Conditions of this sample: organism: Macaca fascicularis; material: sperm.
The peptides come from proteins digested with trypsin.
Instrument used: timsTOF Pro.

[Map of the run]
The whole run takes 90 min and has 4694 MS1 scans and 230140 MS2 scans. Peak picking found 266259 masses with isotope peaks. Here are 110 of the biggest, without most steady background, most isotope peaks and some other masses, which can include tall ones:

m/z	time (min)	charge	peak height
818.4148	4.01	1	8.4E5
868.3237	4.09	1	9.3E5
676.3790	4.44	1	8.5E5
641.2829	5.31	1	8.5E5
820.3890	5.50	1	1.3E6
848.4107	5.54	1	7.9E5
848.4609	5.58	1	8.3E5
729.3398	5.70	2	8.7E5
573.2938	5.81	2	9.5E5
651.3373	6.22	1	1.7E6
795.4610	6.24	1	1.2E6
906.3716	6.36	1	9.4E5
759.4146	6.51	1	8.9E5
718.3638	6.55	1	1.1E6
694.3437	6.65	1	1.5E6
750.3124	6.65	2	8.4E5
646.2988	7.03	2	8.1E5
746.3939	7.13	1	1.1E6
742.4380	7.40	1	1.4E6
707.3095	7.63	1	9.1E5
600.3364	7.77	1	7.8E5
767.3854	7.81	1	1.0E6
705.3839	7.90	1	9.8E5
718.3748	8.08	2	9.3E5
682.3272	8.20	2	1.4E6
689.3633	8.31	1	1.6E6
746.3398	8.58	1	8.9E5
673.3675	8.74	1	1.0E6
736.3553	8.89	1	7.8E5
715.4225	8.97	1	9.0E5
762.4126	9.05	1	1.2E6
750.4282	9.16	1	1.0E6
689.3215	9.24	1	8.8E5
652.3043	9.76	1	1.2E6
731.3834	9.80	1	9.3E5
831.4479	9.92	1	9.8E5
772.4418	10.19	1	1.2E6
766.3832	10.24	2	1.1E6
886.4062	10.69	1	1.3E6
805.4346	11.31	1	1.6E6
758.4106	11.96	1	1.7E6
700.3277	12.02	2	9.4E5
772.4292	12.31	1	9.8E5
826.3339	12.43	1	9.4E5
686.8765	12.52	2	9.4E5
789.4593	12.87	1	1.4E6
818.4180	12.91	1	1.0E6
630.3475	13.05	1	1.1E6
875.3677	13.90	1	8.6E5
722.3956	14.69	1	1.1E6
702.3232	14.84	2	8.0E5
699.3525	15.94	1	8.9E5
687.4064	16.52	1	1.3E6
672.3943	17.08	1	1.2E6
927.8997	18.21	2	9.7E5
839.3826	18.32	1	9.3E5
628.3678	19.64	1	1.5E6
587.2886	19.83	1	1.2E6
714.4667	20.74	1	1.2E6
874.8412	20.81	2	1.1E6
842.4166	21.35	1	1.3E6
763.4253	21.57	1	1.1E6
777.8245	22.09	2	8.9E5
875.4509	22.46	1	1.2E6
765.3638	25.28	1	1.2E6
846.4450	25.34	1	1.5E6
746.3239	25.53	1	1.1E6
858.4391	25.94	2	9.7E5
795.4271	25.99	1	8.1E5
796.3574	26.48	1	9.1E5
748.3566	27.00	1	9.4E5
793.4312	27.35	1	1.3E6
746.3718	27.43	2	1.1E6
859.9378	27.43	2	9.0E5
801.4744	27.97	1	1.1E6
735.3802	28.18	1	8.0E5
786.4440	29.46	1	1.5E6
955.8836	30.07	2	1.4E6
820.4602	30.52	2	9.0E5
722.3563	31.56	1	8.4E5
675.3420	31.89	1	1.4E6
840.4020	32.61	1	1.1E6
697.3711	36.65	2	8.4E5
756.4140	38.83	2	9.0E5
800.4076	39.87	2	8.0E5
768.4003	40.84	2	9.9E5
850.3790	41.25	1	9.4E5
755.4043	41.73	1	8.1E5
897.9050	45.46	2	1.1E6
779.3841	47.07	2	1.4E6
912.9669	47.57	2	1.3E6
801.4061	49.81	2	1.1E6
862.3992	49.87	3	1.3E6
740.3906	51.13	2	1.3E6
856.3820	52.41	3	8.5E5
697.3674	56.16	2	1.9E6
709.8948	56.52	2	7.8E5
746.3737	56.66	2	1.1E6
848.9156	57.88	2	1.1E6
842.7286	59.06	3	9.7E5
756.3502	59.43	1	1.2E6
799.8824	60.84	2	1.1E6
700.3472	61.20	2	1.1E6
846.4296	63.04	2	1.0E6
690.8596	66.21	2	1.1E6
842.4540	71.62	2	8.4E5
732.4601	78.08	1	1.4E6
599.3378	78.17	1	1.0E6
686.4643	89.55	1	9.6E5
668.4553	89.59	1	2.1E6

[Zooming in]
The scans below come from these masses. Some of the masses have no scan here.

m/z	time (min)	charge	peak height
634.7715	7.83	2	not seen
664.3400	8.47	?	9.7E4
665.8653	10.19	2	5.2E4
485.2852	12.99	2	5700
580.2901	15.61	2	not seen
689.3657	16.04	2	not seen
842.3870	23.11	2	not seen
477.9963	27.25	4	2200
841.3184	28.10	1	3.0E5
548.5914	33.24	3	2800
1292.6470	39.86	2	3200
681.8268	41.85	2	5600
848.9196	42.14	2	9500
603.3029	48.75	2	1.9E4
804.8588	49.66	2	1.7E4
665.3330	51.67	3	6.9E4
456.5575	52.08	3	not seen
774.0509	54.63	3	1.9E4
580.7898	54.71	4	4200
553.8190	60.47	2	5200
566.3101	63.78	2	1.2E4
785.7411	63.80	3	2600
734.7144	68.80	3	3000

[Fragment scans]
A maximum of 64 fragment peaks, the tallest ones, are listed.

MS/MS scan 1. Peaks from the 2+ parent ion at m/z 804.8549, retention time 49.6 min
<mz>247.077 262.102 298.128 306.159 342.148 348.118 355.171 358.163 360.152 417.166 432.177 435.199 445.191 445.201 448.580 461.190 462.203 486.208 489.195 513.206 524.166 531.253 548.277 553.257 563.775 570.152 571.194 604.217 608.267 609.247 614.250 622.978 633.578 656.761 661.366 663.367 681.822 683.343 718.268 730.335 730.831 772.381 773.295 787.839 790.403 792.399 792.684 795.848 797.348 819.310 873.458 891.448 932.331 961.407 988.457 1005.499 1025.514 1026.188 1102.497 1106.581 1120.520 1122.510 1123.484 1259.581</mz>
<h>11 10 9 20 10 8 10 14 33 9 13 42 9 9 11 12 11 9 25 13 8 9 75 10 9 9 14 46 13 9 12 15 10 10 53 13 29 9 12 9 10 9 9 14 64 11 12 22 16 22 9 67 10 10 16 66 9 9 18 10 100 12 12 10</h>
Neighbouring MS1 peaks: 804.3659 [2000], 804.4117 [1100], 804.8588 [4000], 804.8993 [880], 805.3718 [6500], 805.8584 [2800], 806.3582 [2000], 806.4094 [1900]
Best match: MDLEDNTELIEMR
How sure: confident
Annotated peaks:
- 247.077: b2
- 306.159: y2
- 342.148: b3-H2O
- 360.152: b3
- 435.199: y3
- 489.195: b4
- 531.253: y4-NH3
- 548.277: y4
- 604.217: b5
- 661.366: y5
- 681.822: y11++
- 718.268: b6
- 730.335: y12-H2O++
- 730.831: y12-NH3++
- 772.381: y6-H2O
- 790.403: y6
- 795.848: prec-H2O++
- 819.310: b7
- 873.458: y7-H2O
- 891.448: y7
- 988.457: y8-NH3
- 1005.499: y8
- 1102.497: y9-H2O
- 1120.520: y9

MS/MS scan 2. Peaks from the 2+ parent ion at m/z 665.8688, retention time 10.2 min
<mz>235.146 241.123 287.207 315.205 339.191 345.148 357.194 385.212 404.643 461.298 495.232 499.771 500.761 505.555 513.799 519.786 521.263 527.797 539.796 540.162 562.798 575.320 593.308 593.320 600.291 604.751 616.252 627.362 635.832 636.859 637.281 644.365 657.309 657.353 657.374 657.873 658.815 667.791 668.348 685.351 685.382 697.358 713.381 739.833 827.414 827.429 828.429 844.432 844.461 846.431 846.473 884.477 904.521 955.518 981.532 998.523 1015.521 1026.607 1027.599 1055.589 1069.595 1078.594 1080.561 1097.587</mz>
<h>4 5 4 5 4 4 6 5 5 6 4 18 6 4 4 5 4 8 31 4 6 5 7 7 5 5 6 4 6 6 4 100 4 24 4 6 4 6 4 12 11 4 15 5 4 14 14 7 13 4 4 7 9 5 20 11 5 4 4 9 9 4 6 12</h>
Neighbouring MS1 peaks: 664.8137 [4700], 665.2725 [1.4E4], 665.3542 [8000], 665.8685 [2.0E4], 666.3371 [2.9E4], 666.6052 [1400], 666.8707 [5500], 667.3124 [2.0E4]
Best match: RIDTNLNK(carb)VSK
How sure: probable
Annotated peaks:
- 357.194: b6++
- 385.212: b3
- 657.353: prec-NH3++
- 713.381: b6
- 827.429: b7
- 828.429: b7 13C
- 998.523: b8
- 1069.595: a9
- 1080.561: b9-NH3
- 1097.587: b9

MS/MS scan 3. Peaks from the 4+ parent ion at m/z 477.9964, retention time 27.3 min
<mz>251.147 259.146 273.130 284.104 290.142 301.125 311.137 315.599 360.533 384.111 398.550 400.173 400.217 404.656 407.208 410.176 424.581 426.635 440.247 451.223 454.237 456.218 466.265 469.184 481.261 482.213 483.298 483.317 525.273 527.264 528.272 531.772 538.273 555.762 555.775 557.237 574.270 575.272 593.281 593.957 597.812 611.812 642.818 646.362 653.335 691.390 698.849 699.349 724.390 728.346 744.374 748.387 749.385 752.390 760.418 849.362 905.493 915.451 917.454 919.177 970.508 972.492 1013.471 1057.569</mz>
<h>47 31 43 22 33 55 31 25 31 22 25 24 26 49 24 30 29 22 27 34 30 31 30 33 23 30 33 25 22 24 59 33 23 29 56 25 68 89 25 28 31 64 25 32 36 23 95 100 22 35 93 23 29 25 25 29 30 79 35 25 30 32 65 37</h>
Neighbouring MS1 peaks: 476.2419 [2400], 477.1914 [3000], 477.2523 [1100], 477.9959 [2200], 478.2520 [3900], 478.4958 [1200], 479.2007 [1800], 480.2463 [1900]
Best match: IHYVNIRPGDGLFHDR
How sure: confident
Annotated peaks:
- 251.147: b2
- 290.142: y2
- 410.176: y3-NH3
- 440.247: b7-NH3++
- 483.298: int. VNIR
- 557.237: y4-NH3
- 574.270: y4
- 611.812: b11++
- 698.849: y12++
- 699.349: y12++ 13C
- 744.374: y6
- 748.387: y13++
- 1013.471: y9

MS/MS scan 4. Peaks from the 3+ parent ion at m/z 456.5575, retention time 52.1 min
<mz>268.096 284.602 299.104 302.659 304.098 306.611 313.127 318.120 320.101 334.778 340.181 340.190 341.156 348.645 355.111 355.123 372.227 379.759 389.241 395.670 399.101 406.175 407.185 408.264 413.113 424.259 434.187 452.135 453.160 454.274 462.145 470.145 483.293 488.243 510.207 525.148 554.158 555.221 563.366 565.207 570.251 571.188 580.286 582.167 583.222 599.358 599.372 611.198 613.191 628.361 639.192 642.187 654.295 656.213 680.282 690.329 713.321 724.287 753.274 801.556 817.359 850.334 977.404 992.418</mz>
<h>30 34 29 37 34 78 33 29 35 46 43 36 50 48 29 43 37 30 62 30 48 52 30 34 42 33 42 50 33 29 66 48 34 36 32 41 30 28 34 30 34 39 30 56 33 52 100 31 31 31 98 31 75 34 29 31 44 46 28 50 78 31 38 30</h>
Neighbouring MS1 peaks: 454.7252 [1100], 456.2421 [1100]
Best match: WDC(cam)HGLPIEIK
How sure: unlikely
Annotated peaks:
- 389.241: y3
- 462.145: b3
- 599.372: y5
- 656.213: b5

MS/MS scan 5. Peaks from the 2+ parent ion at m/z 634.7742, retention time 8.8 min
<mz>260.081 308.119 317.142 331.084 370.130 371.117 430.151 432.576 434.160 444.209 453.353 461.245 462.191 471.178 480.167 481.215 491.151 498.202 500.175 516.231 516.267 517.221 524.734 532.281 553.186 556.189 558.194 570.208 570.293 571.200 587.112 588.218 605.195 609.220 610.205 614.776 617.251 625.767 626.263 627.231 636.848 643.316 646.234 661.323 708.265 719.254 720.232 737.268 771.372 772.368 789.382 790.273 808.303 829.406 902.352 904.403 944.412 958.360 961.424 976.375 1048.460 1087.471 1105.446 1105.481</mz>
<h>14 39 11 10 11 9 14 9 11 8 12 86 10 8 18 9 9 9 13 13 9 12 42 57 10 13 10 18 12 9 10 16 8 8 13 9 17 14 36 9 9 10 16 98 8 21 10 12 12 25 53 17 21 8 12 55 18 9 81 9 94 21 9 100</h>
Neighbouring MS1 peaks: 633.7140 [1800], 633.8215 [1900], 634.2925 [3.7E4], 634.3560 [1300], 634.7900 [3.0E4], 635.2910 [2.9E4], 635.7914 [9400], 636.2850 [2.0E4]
Best match: YGSGDQEAWQK
How sure: confident
Annotated peaks:
- 308.119: b3
- 430.151: int. GDQE
- 461.245: y3
- 480.167: b5
- 481.215: y8++
- 524.734: y9++
- 532.281: y4
- 625.767: prec-H2O++
- 626.263: prec-NH3++
- 643.316: y5-H2O
- 661.323: y5
- 719.254: b7-H2O
- 720.232: b7-NH3
- 737.268: b7
- 771.372: y6-H2O
- 789.382: y6
- 808.303: b8
- 904.403: y7
- 944.412: y8-NH3
- 961.424: y8
- 976.375: b9-H2O
- 1048.460: y9
- 1087.471: y10-H2O
- 1105.481: y10

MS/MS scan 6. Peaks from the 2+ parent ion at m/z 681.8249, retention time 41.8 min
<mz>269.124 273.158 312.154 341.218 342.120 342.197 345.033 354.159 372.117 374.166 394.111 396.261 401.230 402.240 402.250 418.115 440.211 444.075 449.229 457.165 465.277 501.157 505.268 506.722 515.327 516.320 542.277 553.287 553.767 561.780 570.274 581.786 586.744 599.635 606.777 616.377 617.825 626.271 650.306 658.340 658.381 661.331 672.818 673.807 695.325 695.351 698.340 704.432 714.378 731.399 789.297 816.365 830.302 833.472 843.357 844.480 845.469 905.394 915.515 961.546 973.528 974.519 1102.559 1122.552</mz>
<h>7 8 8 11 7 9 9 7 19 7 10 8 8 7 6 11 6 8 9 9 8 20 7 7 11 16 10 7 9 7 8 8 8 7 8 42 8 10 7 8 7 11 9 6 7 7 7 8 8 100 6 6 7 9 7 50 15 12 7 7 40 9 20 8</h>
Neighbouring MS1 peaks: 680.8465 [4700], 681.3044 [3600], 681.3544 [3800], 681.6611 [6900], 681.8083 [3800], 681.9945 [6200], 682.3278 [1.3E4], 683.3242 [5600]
Best match: EMEELDTLNIR
How sure: confident
Annotated peaks:
- 341.218: int. LNI
- 372.117: b3-H2O
- 402.250: y3
- 501.157: b4-H2O
- 515.327: y4
- 616.377: y5
- 672.818: prec-H2O++
- 714.378: y6-NH3
- 731.399: y6
- 830.302: b7-H2O
- 844.480: y7
- 973.528: y8
- 1102.559: y9

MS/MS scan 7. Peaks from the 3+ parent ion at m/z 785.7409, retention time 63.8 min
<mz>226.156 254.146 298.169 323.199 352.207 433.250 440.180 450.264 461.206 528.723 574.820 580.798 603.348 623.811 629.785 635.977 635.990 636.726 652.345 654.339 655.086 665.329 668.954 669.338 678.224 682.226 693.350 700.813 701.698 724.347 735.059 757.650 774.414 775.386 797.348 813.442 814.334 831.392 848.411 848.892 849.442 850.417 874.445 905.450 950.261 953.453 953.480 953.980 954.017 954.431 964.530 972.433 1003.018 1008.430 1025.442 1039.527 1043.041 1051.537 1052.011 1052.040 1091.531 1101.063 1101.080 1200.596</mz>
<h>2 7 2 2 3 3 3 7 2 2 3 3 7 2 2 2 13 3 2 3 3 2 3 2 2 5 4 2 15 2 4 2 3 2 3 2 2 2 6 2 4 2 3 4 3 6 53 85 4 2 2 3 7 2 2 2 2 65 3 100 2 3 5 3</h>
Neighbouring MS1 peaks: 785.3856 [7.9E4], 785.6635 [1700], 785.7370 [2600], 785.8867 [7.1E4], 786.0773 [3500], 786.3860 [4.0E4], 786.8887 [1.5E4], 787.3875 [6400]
Best match: GPVPVPLTSGLHYYTNLEELR
How sure: probable
Annotated peaks:
- 226.156: a3
- 254.146: b3
- 450.264: b5
- 669.338: y10++
- 848.411: y14++
- 874.445: y7
- 953.480: y16++
- 953.980: y16++ 13C
- 1003.018: y17++
- 1043.041: y18-NH3++
- 1051.537: y18++
- 1052.040: y18++ 13C
- 1101.080: y19++
- 1200.596: y9

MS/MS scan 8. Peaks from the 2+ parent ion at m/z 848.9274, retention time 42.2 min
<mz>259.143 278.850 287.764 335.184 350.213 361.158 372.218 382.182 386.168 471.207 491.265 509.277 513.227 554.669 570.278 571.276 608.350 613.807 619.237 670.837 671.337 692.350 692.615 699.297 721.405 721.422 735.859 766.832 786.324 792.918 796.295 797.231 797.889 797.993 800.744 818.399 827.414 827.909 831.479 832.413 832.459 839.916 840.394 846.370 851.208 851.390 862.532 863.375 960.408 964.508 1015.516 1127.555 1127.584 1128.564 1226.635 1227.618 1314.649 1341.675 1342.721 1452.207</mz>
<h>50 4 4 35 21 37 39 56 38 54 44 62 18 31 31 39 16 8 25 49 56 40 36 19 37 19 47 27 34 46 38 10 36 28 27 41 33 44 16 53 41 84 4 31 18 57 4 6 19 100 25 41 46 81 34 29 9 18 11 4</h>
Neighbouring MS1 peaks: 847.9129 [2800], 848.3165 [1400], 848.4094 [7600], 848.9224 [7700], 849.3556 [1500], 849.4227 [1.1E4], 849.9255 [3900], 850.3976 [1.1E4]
Best match: NLENVYDQIVHPQK
How sure: confident
Annotated peaks:
- 350.213: int. IVH
- 372.218: y3
- 471.207: b4
- 491.265: y4-H2O
- 509.277: y4
- 570.278: b5
- 608.350: y5
- 670.837: y11++
- 671.337: y11++ 13C
- 721.422: y6
- 832.459: y7-NH3
- 839.916: prec-H2O++
- 964.508: y8
- 1127.584: y9
- 1226.635: y10

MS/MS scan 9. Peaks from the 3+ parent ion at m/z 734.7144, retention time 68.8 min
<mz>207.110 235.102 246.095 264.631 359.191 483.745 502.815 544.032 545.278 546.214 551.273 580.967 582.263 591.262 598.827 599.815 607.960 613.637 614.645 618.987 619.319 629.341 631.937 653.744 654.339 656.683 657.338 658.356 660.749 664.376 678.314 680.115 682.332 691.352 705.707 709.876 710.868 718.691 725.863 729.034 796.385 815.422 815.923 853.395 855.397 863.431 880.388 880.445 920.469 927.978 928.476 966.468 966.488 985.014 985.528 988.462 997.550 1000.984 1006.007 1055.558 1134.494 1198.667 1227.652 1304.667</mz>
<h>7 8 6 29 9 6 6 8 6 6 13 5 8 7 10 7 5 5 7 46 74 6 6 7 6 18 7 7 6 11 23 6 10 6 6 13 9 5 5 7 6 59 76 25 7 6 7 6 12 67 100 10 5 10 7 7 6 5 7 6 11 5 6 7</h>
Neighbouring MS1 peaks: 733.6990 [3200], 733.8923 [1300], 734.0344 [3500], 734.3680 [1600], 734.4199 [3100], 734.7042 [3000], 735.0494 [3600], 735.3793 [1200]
Best match: SFLPQPDLPQLIGNHWPSR
How sure: probable
Annotated peaks:
- 207.110: a2
- 235.102: b2
- 264.631: y4-NH3++
- 483.745: y8++
- 545.278: y4
- 618.987: y16+++
- 619.319: y16+++ 13C
- 656.683: y17+++
- 682.332: y5
- 705.707: y18+++
- 729.034: prec-NH3+++
- 796.385: y6
- 815.422: y14++
- 815.923: y14++ 13C
- 853.395: y7
- 880.445: b8-H2O
- 927.978: y16++
- 928.476: y16++ 13C
- 966.488: y8
- 1006.007: b18-NH3++
- 1304.667: y11

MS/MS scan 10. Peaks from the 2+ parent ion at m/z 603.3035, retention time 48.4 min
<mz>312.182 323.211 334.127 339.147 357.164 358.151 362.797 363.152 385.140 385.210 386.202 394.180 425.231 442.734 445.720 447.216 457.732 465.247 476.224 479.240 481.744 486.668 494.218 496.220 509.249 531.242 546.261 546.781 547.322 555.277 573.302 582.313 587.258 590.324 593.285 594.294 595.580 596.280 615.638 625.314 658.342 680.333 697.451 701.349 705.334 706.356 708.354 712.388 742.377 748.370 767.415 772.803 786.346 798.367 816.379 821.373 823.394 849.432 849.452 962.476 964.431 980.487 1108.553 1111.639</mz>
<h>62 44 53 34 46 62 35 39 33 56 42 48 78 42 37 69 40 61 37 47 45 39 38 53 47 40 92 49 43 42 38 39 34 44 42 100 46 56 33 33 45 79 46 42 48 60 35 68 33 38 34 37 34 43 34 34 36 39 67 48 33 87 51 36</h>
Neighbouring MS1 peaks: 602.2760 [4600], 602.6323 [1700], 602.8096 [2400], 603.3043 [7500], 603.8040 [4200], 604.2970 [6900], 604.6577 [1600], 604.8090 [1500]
Best match: PQMHVIDHTK
How sure: confident
Annotated peaks:
- 339.147: b3-H2O
- 357.164: b3
- 425.231: y7++
- 465.247: int. HVID
- 481.744: y8-H2O++
- 494.218: b4
- 546.261: y9-NH3++
- 593.285: b5
- 594.294: prec-H2O++
- 712.388: y6
- 849.452: y7
- 962.476: y8-H2O
- 980.487: y8
- 1108.553: y9

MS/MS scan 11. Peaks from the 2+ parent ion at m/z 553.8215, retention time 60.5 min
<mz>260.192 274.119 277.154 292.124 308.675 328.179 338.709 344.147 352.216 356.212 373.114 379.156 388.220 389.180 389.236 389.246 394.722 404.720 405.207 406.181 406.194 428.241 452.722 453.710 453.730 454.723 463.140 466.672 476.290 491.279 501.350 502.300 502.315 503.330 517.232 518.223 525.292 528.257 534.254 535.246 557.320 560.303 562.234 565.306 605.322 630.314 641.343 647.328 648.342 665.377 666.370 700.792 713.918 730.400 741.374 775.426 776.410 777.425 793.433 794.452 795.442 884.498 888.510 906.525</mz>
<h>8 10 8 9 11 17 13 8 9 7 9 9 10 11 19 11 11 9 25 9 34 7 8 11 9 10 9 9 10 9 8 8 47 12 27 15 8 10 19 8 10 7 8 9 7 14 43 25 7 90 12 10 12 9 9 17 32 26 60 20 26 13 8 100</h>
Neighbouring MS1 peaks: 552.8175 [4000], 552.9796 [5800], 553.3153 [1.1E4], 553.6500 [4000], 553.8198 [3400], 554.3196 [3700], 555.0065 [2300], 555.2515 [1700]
Best match: SLLQYLEIK
How sure: confident
Annotated peaks:
- 260.192: y2
- 356.212: int. LEI
- 388.220: y6-H2O++
- 389.236: y3
- 405.207: int. LQY
- 406.194: int. YLE
- 502.315: y4
- 605.322: b5
- 648.342: y5-NH3
- 665.377: y5
- 775.426: y6-H2O
- 776.410: y6-NH3
- 793.433: y6
- 888.510: y7-H2O
- 906.525: y7

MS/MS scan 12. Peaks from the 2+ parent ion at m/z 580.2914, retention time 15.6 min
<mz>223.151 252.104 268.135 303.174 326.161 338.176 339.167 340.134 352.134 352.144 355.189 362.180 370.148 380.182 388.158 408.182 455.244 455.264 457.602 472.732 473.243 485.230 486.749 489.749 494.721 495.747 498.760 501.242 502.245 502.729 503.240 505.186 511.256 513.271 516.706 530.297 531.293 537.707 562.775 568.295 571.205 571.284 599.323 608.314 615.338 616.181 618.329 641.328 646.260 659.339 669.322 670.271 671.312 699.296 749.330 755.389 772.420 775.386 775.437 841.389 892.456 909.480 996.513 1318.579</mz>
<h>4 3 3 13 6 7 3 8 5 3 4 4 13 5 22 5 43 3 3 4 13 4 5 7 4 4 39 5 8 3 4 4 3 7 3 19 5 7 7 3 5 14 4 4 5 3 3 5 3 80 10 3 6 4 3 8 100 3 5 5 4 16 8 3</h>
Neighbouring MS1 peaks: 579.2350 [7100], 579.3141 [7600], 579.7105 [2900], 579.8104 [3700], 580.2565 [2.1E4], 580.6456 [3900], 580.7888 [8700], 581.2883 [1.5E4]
Best match: YSHLENIQR
How sure: confident
Annotated peaks:
- 303.174: y2
- 338.176: int. SHL
- 370.148: b3-H2O
- 388.158: b3
- 455.244: y7++
- 473.243: a4
- 485.230: int. ENIQ
- 498.760: y8++
- 501.242: b4
- 513.271: y4-NH3
- 530.297: y4
- 571.284: prec-H2O++
- 641.328: y5-H2O
- 659.339: y5
- 772.420: y6
- 892.456: y7-NH3
- 909.480: y7
- 996.513: y8

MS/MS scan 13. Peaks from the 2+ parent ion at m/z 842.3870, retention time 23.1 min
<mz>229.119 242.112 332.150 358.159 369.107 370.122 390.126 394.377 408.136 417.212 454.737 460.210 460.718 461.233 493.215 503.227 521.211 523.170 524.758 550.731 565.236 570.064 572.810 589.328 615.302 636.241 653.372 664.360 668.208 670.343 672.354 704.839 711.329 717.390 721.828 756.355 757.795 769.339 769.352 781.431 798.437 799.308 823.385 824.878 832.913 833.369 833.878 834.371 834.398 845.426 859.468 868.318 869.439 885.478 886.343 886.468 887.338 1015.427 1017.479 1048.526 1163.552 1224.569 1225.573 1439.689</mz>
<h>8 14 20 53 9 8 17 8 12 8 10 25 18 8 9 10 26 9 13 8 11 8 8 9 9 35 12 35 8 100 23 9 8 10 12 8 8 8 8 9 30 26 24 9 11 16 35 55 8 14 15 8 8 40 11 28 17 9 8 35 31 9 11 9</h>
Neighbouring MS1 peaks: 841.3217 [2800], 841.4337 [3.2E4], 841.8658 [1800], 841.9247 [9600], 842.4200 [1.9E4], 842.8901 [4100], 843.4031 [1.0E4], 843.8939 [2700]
Best match: IDEYDYSKPIQGQQ
How sure: confident
Annotated peaks:
- 229.119: b2
- 332.150: y3
- 358.159: b3
- 390.126: int. DEY-H2O
- 408.136: int. DEY
- 460.210: y4
- 521.211: b4
- 636.241: b5
- 670.343: y6
- 769.352: b13++
- 781.431: y7-NH3
- 798.437: y7
- 799.308: b6
- 833.369: prec-H2O++
- 833.878: prec-NH3++
- 868.318: b7-H2O
- 885.478: y8
- 886.343: b7
- 1048.526: y9
- 1163.552: y10
- 1224.569: b10
- 1225.573: b10 13C

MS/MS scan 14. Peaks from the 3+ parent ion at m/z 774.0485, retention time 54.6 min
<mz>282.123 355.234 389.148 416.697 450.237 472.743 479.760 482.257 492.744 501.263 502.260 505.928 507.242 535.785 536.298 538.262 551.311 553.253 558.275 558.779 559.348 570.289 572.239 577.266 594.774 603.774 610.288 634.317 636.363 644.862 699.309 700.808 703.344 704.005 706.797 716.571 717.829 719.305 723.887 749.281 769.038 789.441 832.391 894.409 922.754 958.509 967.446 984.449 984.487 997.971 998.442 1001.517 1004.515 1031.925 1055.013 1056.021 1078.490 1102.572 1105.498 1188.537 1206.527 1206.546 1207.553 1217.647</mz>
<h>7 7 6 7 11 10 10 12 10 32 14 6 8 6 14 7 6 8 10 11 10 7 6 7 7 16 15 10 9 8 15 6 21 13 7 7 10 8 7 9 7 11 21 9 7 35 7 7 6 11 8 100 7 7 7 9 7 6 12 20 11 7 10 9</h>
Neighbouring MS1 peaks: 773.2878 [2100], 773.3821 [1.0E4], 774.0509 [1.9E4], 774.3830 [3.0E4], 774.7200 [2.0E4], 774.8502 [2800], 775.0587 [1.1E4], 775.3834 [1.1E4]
Best match: LFTFHADIC(cam)TLPDTEK(carb)QIK
How sure: unlikely
Annotated peaks:
- 416.697: b7++
- 492.744: y8-NH3++
- 501.263: y8++
- 553.253: b9++
- 559.348: y4
- 594.774: b10-H2O++
- 603.774: b10++
- 789.441: y6
- 832.391: b7
- 984.487: y8-NH3
- 1001.517: y8
- 1105.498: b9
- 1188.537: b10-H2O
- 1206.546: b10
- 1207.553: b10 13C

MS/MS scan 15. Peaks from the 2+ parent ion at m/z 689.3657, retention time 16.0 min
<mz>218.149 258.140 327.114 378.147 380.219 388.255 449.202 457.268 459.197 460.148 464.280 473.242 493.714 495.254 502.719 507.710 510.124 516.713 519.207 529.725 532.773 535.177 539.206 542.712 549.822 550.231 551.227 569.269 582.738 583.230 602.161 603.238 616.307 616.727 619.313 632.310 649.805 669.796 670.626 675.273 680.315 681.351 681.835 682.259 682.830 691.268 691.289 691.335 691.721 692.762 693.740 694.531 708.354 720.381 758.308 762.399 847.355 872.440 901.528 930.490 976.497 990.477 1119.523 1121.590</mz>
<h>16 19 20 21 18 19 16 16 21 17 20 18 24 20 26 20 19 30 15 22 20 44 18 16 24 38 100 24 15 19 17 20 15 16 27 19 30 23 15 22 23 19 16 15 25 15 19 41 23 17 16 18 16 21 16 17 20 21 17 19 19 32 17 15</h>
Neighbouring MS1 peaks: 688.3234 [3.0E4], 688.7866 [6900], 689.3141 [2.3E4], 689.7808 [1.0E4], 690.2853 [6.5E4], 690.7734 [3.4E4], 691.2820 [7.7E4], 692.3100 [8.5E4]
Best match: KSTC(cam)GLLETQIK
How sure: possible
Annotated peaks:
- 388.255: y3
- 459.197: b4-H2O
- 901.528: y8
- 990.477: b9

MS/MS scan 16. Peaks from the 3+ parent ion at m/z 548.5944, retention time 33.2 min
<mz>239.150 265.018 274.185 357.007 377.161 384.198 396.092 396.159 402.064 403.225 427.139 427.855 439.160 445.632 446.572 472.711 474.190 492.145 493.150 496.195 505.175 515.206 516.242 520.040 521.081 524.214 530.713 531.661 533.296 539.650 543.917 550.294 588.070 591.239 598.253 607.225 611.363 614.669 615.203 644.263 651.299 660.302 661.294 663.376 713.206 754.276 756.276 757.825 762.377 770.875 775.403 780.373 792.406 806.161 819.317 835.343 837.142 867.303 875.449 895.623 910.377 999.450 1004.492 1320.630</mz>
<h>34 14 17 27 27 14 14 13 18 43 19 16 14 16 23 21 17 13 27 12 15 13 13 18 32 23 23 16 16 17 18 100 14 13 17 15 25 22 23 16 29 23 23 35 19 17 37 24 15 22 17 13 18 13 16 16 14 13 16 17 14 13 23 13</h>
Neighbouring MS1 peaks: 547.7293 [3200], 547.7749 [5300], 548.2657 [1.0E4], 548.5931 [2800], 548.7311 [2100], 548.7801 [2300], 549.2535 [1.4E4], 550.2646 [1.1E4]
Best match: NLPHC(cam)ETEIFEVR
How sure: probable
Annotated peaks:
- 274.185: y2
- 403.225: y3
- 550.294: y4
- 651.299: y10-H2O++
- 660.302: y10++
- 663.376: y5
- 754.276: int. PHC(cam)ETE
- 775.403: y6-NH3
- 792.406: y6
- 835.343: b7-NH3
- 875.449: y7-H2O
- 1004.492: y8-H2O

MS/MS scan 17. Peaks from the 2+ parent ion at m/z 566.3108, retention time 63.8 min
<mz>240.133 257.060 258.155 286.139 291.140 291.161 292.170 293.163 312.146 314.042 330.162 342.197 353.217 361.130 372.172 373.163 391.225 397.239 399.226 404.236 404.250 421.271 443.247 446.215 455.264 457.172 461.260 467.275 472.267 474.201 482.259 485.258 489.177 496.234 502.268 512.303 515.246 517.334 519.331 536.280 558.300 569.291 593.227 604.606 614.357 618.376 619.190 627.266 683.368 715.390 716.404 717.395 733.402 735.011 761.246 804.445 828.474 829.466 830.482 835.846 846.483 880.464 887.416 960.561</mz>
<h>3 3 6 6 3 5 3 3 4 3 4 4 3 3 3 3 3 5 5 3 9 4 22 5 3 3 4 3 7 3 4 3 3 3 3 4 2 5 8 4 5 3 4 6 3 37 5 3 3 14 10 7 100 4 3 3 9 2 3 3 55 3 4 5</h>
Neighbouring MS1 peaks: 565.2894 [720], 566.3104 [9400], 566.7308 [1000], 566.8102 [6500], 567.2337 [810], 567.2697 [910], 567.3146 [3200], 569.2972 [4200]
Best match: GDIIDTLLGSK
How sure: confident
Annotated peaks:
- 286.139: b3
- 291.161: y3
- 330.162: int. IDT
- 399.226: b4
- 404.250: y4
- 443.247: int. IIDT
- 496.234: b5-H2O
- 517.334: y5
- 618.376: y6
- 715.390: y7-H2O
- 733.402: y7
- 828.474: y8-H2O
- 829.466: y8-NH3
- 846.483: y8
- 880.464: b9-H2O

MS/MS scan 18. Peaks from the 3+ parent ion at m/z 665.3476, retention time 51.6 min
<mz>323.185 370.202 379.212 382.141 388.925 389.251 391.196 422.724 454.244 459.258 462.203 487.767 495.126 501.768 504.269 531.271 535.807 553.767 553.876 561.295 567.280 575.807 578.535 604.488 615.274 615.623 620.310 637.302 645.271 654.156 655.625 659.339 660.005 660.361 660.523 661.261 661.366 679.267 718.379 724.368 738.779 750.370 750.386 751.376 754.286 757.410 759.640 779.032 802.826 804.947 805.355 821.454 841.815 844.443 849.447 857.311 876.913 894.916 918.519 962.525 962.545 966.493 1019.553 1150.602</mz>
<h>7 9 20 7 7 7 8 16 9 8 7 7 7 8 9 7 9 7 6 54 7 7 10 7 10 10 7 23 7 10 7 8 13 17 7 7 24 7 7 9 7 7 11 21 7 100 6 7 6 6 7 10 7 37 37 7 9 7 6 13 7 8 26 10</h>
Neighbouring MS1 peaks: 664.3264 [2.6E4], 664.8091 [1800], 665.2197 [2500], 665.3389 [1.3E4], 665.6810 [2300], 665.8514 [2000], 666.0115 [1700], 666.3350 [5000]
Best match: SANNLHIVLGMSPVGDTLR
How sure: confident
Annotated peaks:
- 370.202: y7-H2O++
- 379.212: y7++
- 389.251: y3
- 422.724: y8++
- 501.768: b10-NH3++
- 504.269: y4
- 561.295: y5
- 567.280: b11-NH3++
- 575.807: b11++
- 637.302: b6
- 659.339: prec-H2O+++
- 660.361: y6
- 750.386: b7
- 757.410: y7
- 821.454: a8
- 844.443: y8
- 849.447: b8
- 962.545: b9
- 1019.553: b10
- 1150.602: b11

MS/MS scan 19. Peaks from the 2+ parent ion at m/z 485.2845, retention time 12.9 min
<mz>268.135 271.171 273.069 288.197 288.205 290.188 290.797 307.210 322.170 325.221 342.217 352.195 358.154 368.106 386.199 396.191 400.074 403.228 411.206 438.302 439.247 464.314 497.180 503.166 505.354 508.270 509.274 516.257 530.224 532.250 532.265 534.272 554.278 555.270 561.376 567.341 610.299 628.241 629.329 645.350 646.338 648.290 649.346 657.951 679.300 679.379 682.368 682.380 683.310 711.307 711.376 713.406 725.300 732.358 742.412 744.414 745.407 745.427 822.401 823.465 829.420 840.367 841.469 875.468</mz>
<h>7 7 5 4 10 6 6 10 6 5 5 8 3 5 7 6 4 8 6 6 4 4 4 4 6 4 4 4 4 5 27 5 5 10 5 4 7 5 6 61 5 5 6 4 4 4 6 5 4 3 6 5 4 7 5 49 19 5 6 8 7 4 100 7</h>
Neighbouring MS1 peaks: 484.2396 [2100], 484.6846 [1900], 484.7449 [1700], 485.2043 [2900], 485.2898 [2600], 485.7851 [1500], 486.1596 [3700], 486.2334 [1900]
Best match: KPVLEDLR
How sure: confident
Annotated peaks:
- 271.171: y2-NH3
- 288.205: y2
- 307.210: b3-H2O
- 325.221: b3
- 386.199: y3-NH3
- 403.228: y3
- 438.302: b4
- 439.247: int. PVLE
- 532.265: y4
- 554.278: int. PVLED
- 567.341: b5
- 645.350: y5
- 682.380: b6
- 744.414: y6
- 823.465: y7-H2O
- 841.469: y7

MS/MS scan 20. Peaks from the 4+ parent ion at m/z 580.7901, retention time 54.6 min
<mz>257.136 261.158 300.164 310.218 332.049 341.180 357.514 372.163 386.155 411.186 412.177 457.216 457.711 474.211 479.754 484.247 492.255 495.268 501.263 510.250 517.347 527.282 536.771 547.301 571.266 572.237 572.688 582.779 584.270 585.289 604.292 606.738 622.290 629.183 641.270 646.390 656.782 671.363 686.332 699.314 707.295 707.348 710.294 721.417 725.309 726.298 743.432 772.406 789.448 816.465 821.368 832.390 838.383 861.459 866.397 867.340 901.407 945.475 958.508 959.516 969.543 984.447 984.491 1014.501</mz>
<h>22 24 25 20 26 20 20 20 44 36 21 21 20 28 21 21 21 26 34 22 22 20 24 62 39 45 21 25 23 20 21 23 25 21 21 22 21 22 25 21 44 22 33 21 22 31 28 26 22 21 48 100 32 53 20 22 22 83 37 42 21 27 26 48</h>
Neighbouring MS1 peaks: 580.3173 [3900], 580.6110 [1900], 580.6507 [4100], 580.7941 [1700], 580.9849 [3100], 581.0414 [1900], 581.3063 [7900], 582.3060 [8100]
Best match: no peptide assigned

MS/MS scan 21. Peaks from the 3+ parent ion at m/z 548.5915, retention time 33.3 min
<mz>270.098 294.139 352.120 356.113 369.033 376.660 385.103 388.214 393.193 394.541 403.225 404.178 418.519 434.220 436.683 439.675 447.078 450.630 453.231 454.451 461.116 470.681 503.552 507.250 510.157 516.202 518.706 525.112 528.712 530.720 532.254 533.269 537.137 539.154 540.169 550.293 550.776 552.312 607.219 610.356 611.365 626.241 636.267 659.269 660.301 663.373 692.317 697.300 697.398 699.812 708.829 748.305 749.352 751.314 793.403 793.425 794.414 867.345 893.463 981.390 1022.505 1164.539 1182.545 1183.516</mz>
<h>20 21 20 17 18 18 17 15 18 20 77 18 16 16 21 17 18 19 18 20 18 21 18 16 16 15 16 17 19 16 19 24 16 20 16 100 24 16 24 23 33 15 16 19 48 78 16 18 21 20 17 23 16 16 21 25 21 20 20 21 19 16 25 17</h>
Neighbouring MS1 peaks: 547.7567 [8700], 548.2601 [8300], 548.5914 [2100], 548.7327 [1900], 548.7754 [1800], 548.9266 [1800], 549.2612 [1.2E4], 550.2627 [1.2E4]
Same precursor as scan 16 and at about the same time. The peaks in common include scan 16's y3, y4, y5 and y10++.
Best match: NLPHC(cam)ETEIFEVR
How sure: confident
Annotated peaks:
- 403.225: y3
- 533.269: y4-NH3
- 550.293: y4
- 660.301: y10++
- 663.373: y5
- 699.812: y11-H2O++
- 708.829: y11++
- 751.314: b6
- 893.463: y7
- 981.390: b8
- 1022.505: y8
- 1164.539: y9-H2O
- 1182.545: y9

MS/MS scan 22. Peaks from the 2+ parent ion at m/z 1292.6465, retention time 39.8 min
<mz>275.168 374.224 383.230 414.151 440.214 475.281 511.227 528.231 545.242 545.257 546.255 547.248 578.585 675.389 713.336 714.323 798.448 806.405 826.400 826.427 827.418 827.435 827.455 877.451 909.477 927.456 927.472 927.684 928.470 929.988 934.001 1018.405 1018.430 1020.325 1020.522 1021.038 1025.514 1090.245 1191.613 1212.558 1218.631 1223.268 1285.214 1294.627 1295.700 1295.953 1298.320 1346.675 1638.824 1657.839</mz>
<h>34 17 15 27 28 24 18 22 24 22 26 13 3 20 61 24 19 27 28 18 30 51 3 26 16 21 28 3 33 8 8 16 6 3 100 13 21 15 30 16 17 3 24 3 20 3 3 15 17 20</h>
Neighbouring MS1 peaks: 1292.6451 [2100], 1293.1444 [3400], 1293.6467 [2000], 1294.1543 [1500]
Best match: DSTQIPAITPQSQPATADSTVTVQK
How sure: probable
Annotated peaks:
- 275.168: y2
- 414.151: b4-H2O
- 475.281: y4
- 528.231: b5-NH3
- 545.257: b5
- 675.389: y6
- 713.336: b7
- 826.427: b8
- 877.451: y8
- 927.472: b9
- 1020.522: y20++
- 1191.613: y23++
- 1657.839: y16

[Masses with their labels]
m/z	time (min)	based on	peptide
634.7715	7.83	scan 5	YGSGDQEAWQK
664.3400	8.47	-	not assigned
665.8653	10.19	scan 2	RIDTNLNK(carb)VSK
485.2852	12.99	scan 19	KPVLEDLR
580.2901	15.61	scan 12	YSHLENIQR
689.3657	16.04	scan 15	KSTC(cam)GLLETQIK (uncertain)
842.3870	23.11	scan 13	IDEYDYSKPIQGQQ
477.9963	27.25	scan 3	IHYVNIRPGDGLFHDR
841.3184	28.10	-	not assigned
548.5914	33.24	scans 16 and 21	NLPHC(cam)ETEIFEVR
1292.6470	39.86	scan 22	DSTQIPAITPQSQPATADSTVTVQK
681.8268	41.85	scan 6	EMEELDTLNIR
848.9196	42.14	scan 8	NLENVYDQIVHPQK
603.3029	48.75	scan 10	PQMHVIDHTK
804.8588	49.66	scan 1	MDLEDNTELIEMR
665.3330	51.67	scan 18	SANNLHIVLGMSPVGDTLR
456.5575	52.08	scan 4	WDC(cam)HGLPIEIK (only a guess)
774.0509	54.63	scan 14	LFTFHADIC(cam)TLPDTEK(carb)QIK (only a guess)
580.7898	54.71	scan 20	not assigned
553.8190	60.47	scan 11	SLLQYLEIK
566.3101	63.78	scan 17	GDIIDTLLGSK
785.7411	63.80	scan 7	GPVPVPLTSGLHYYTNLEELR
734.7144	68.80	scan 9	SFLPQPDLPQLIGNHWPSR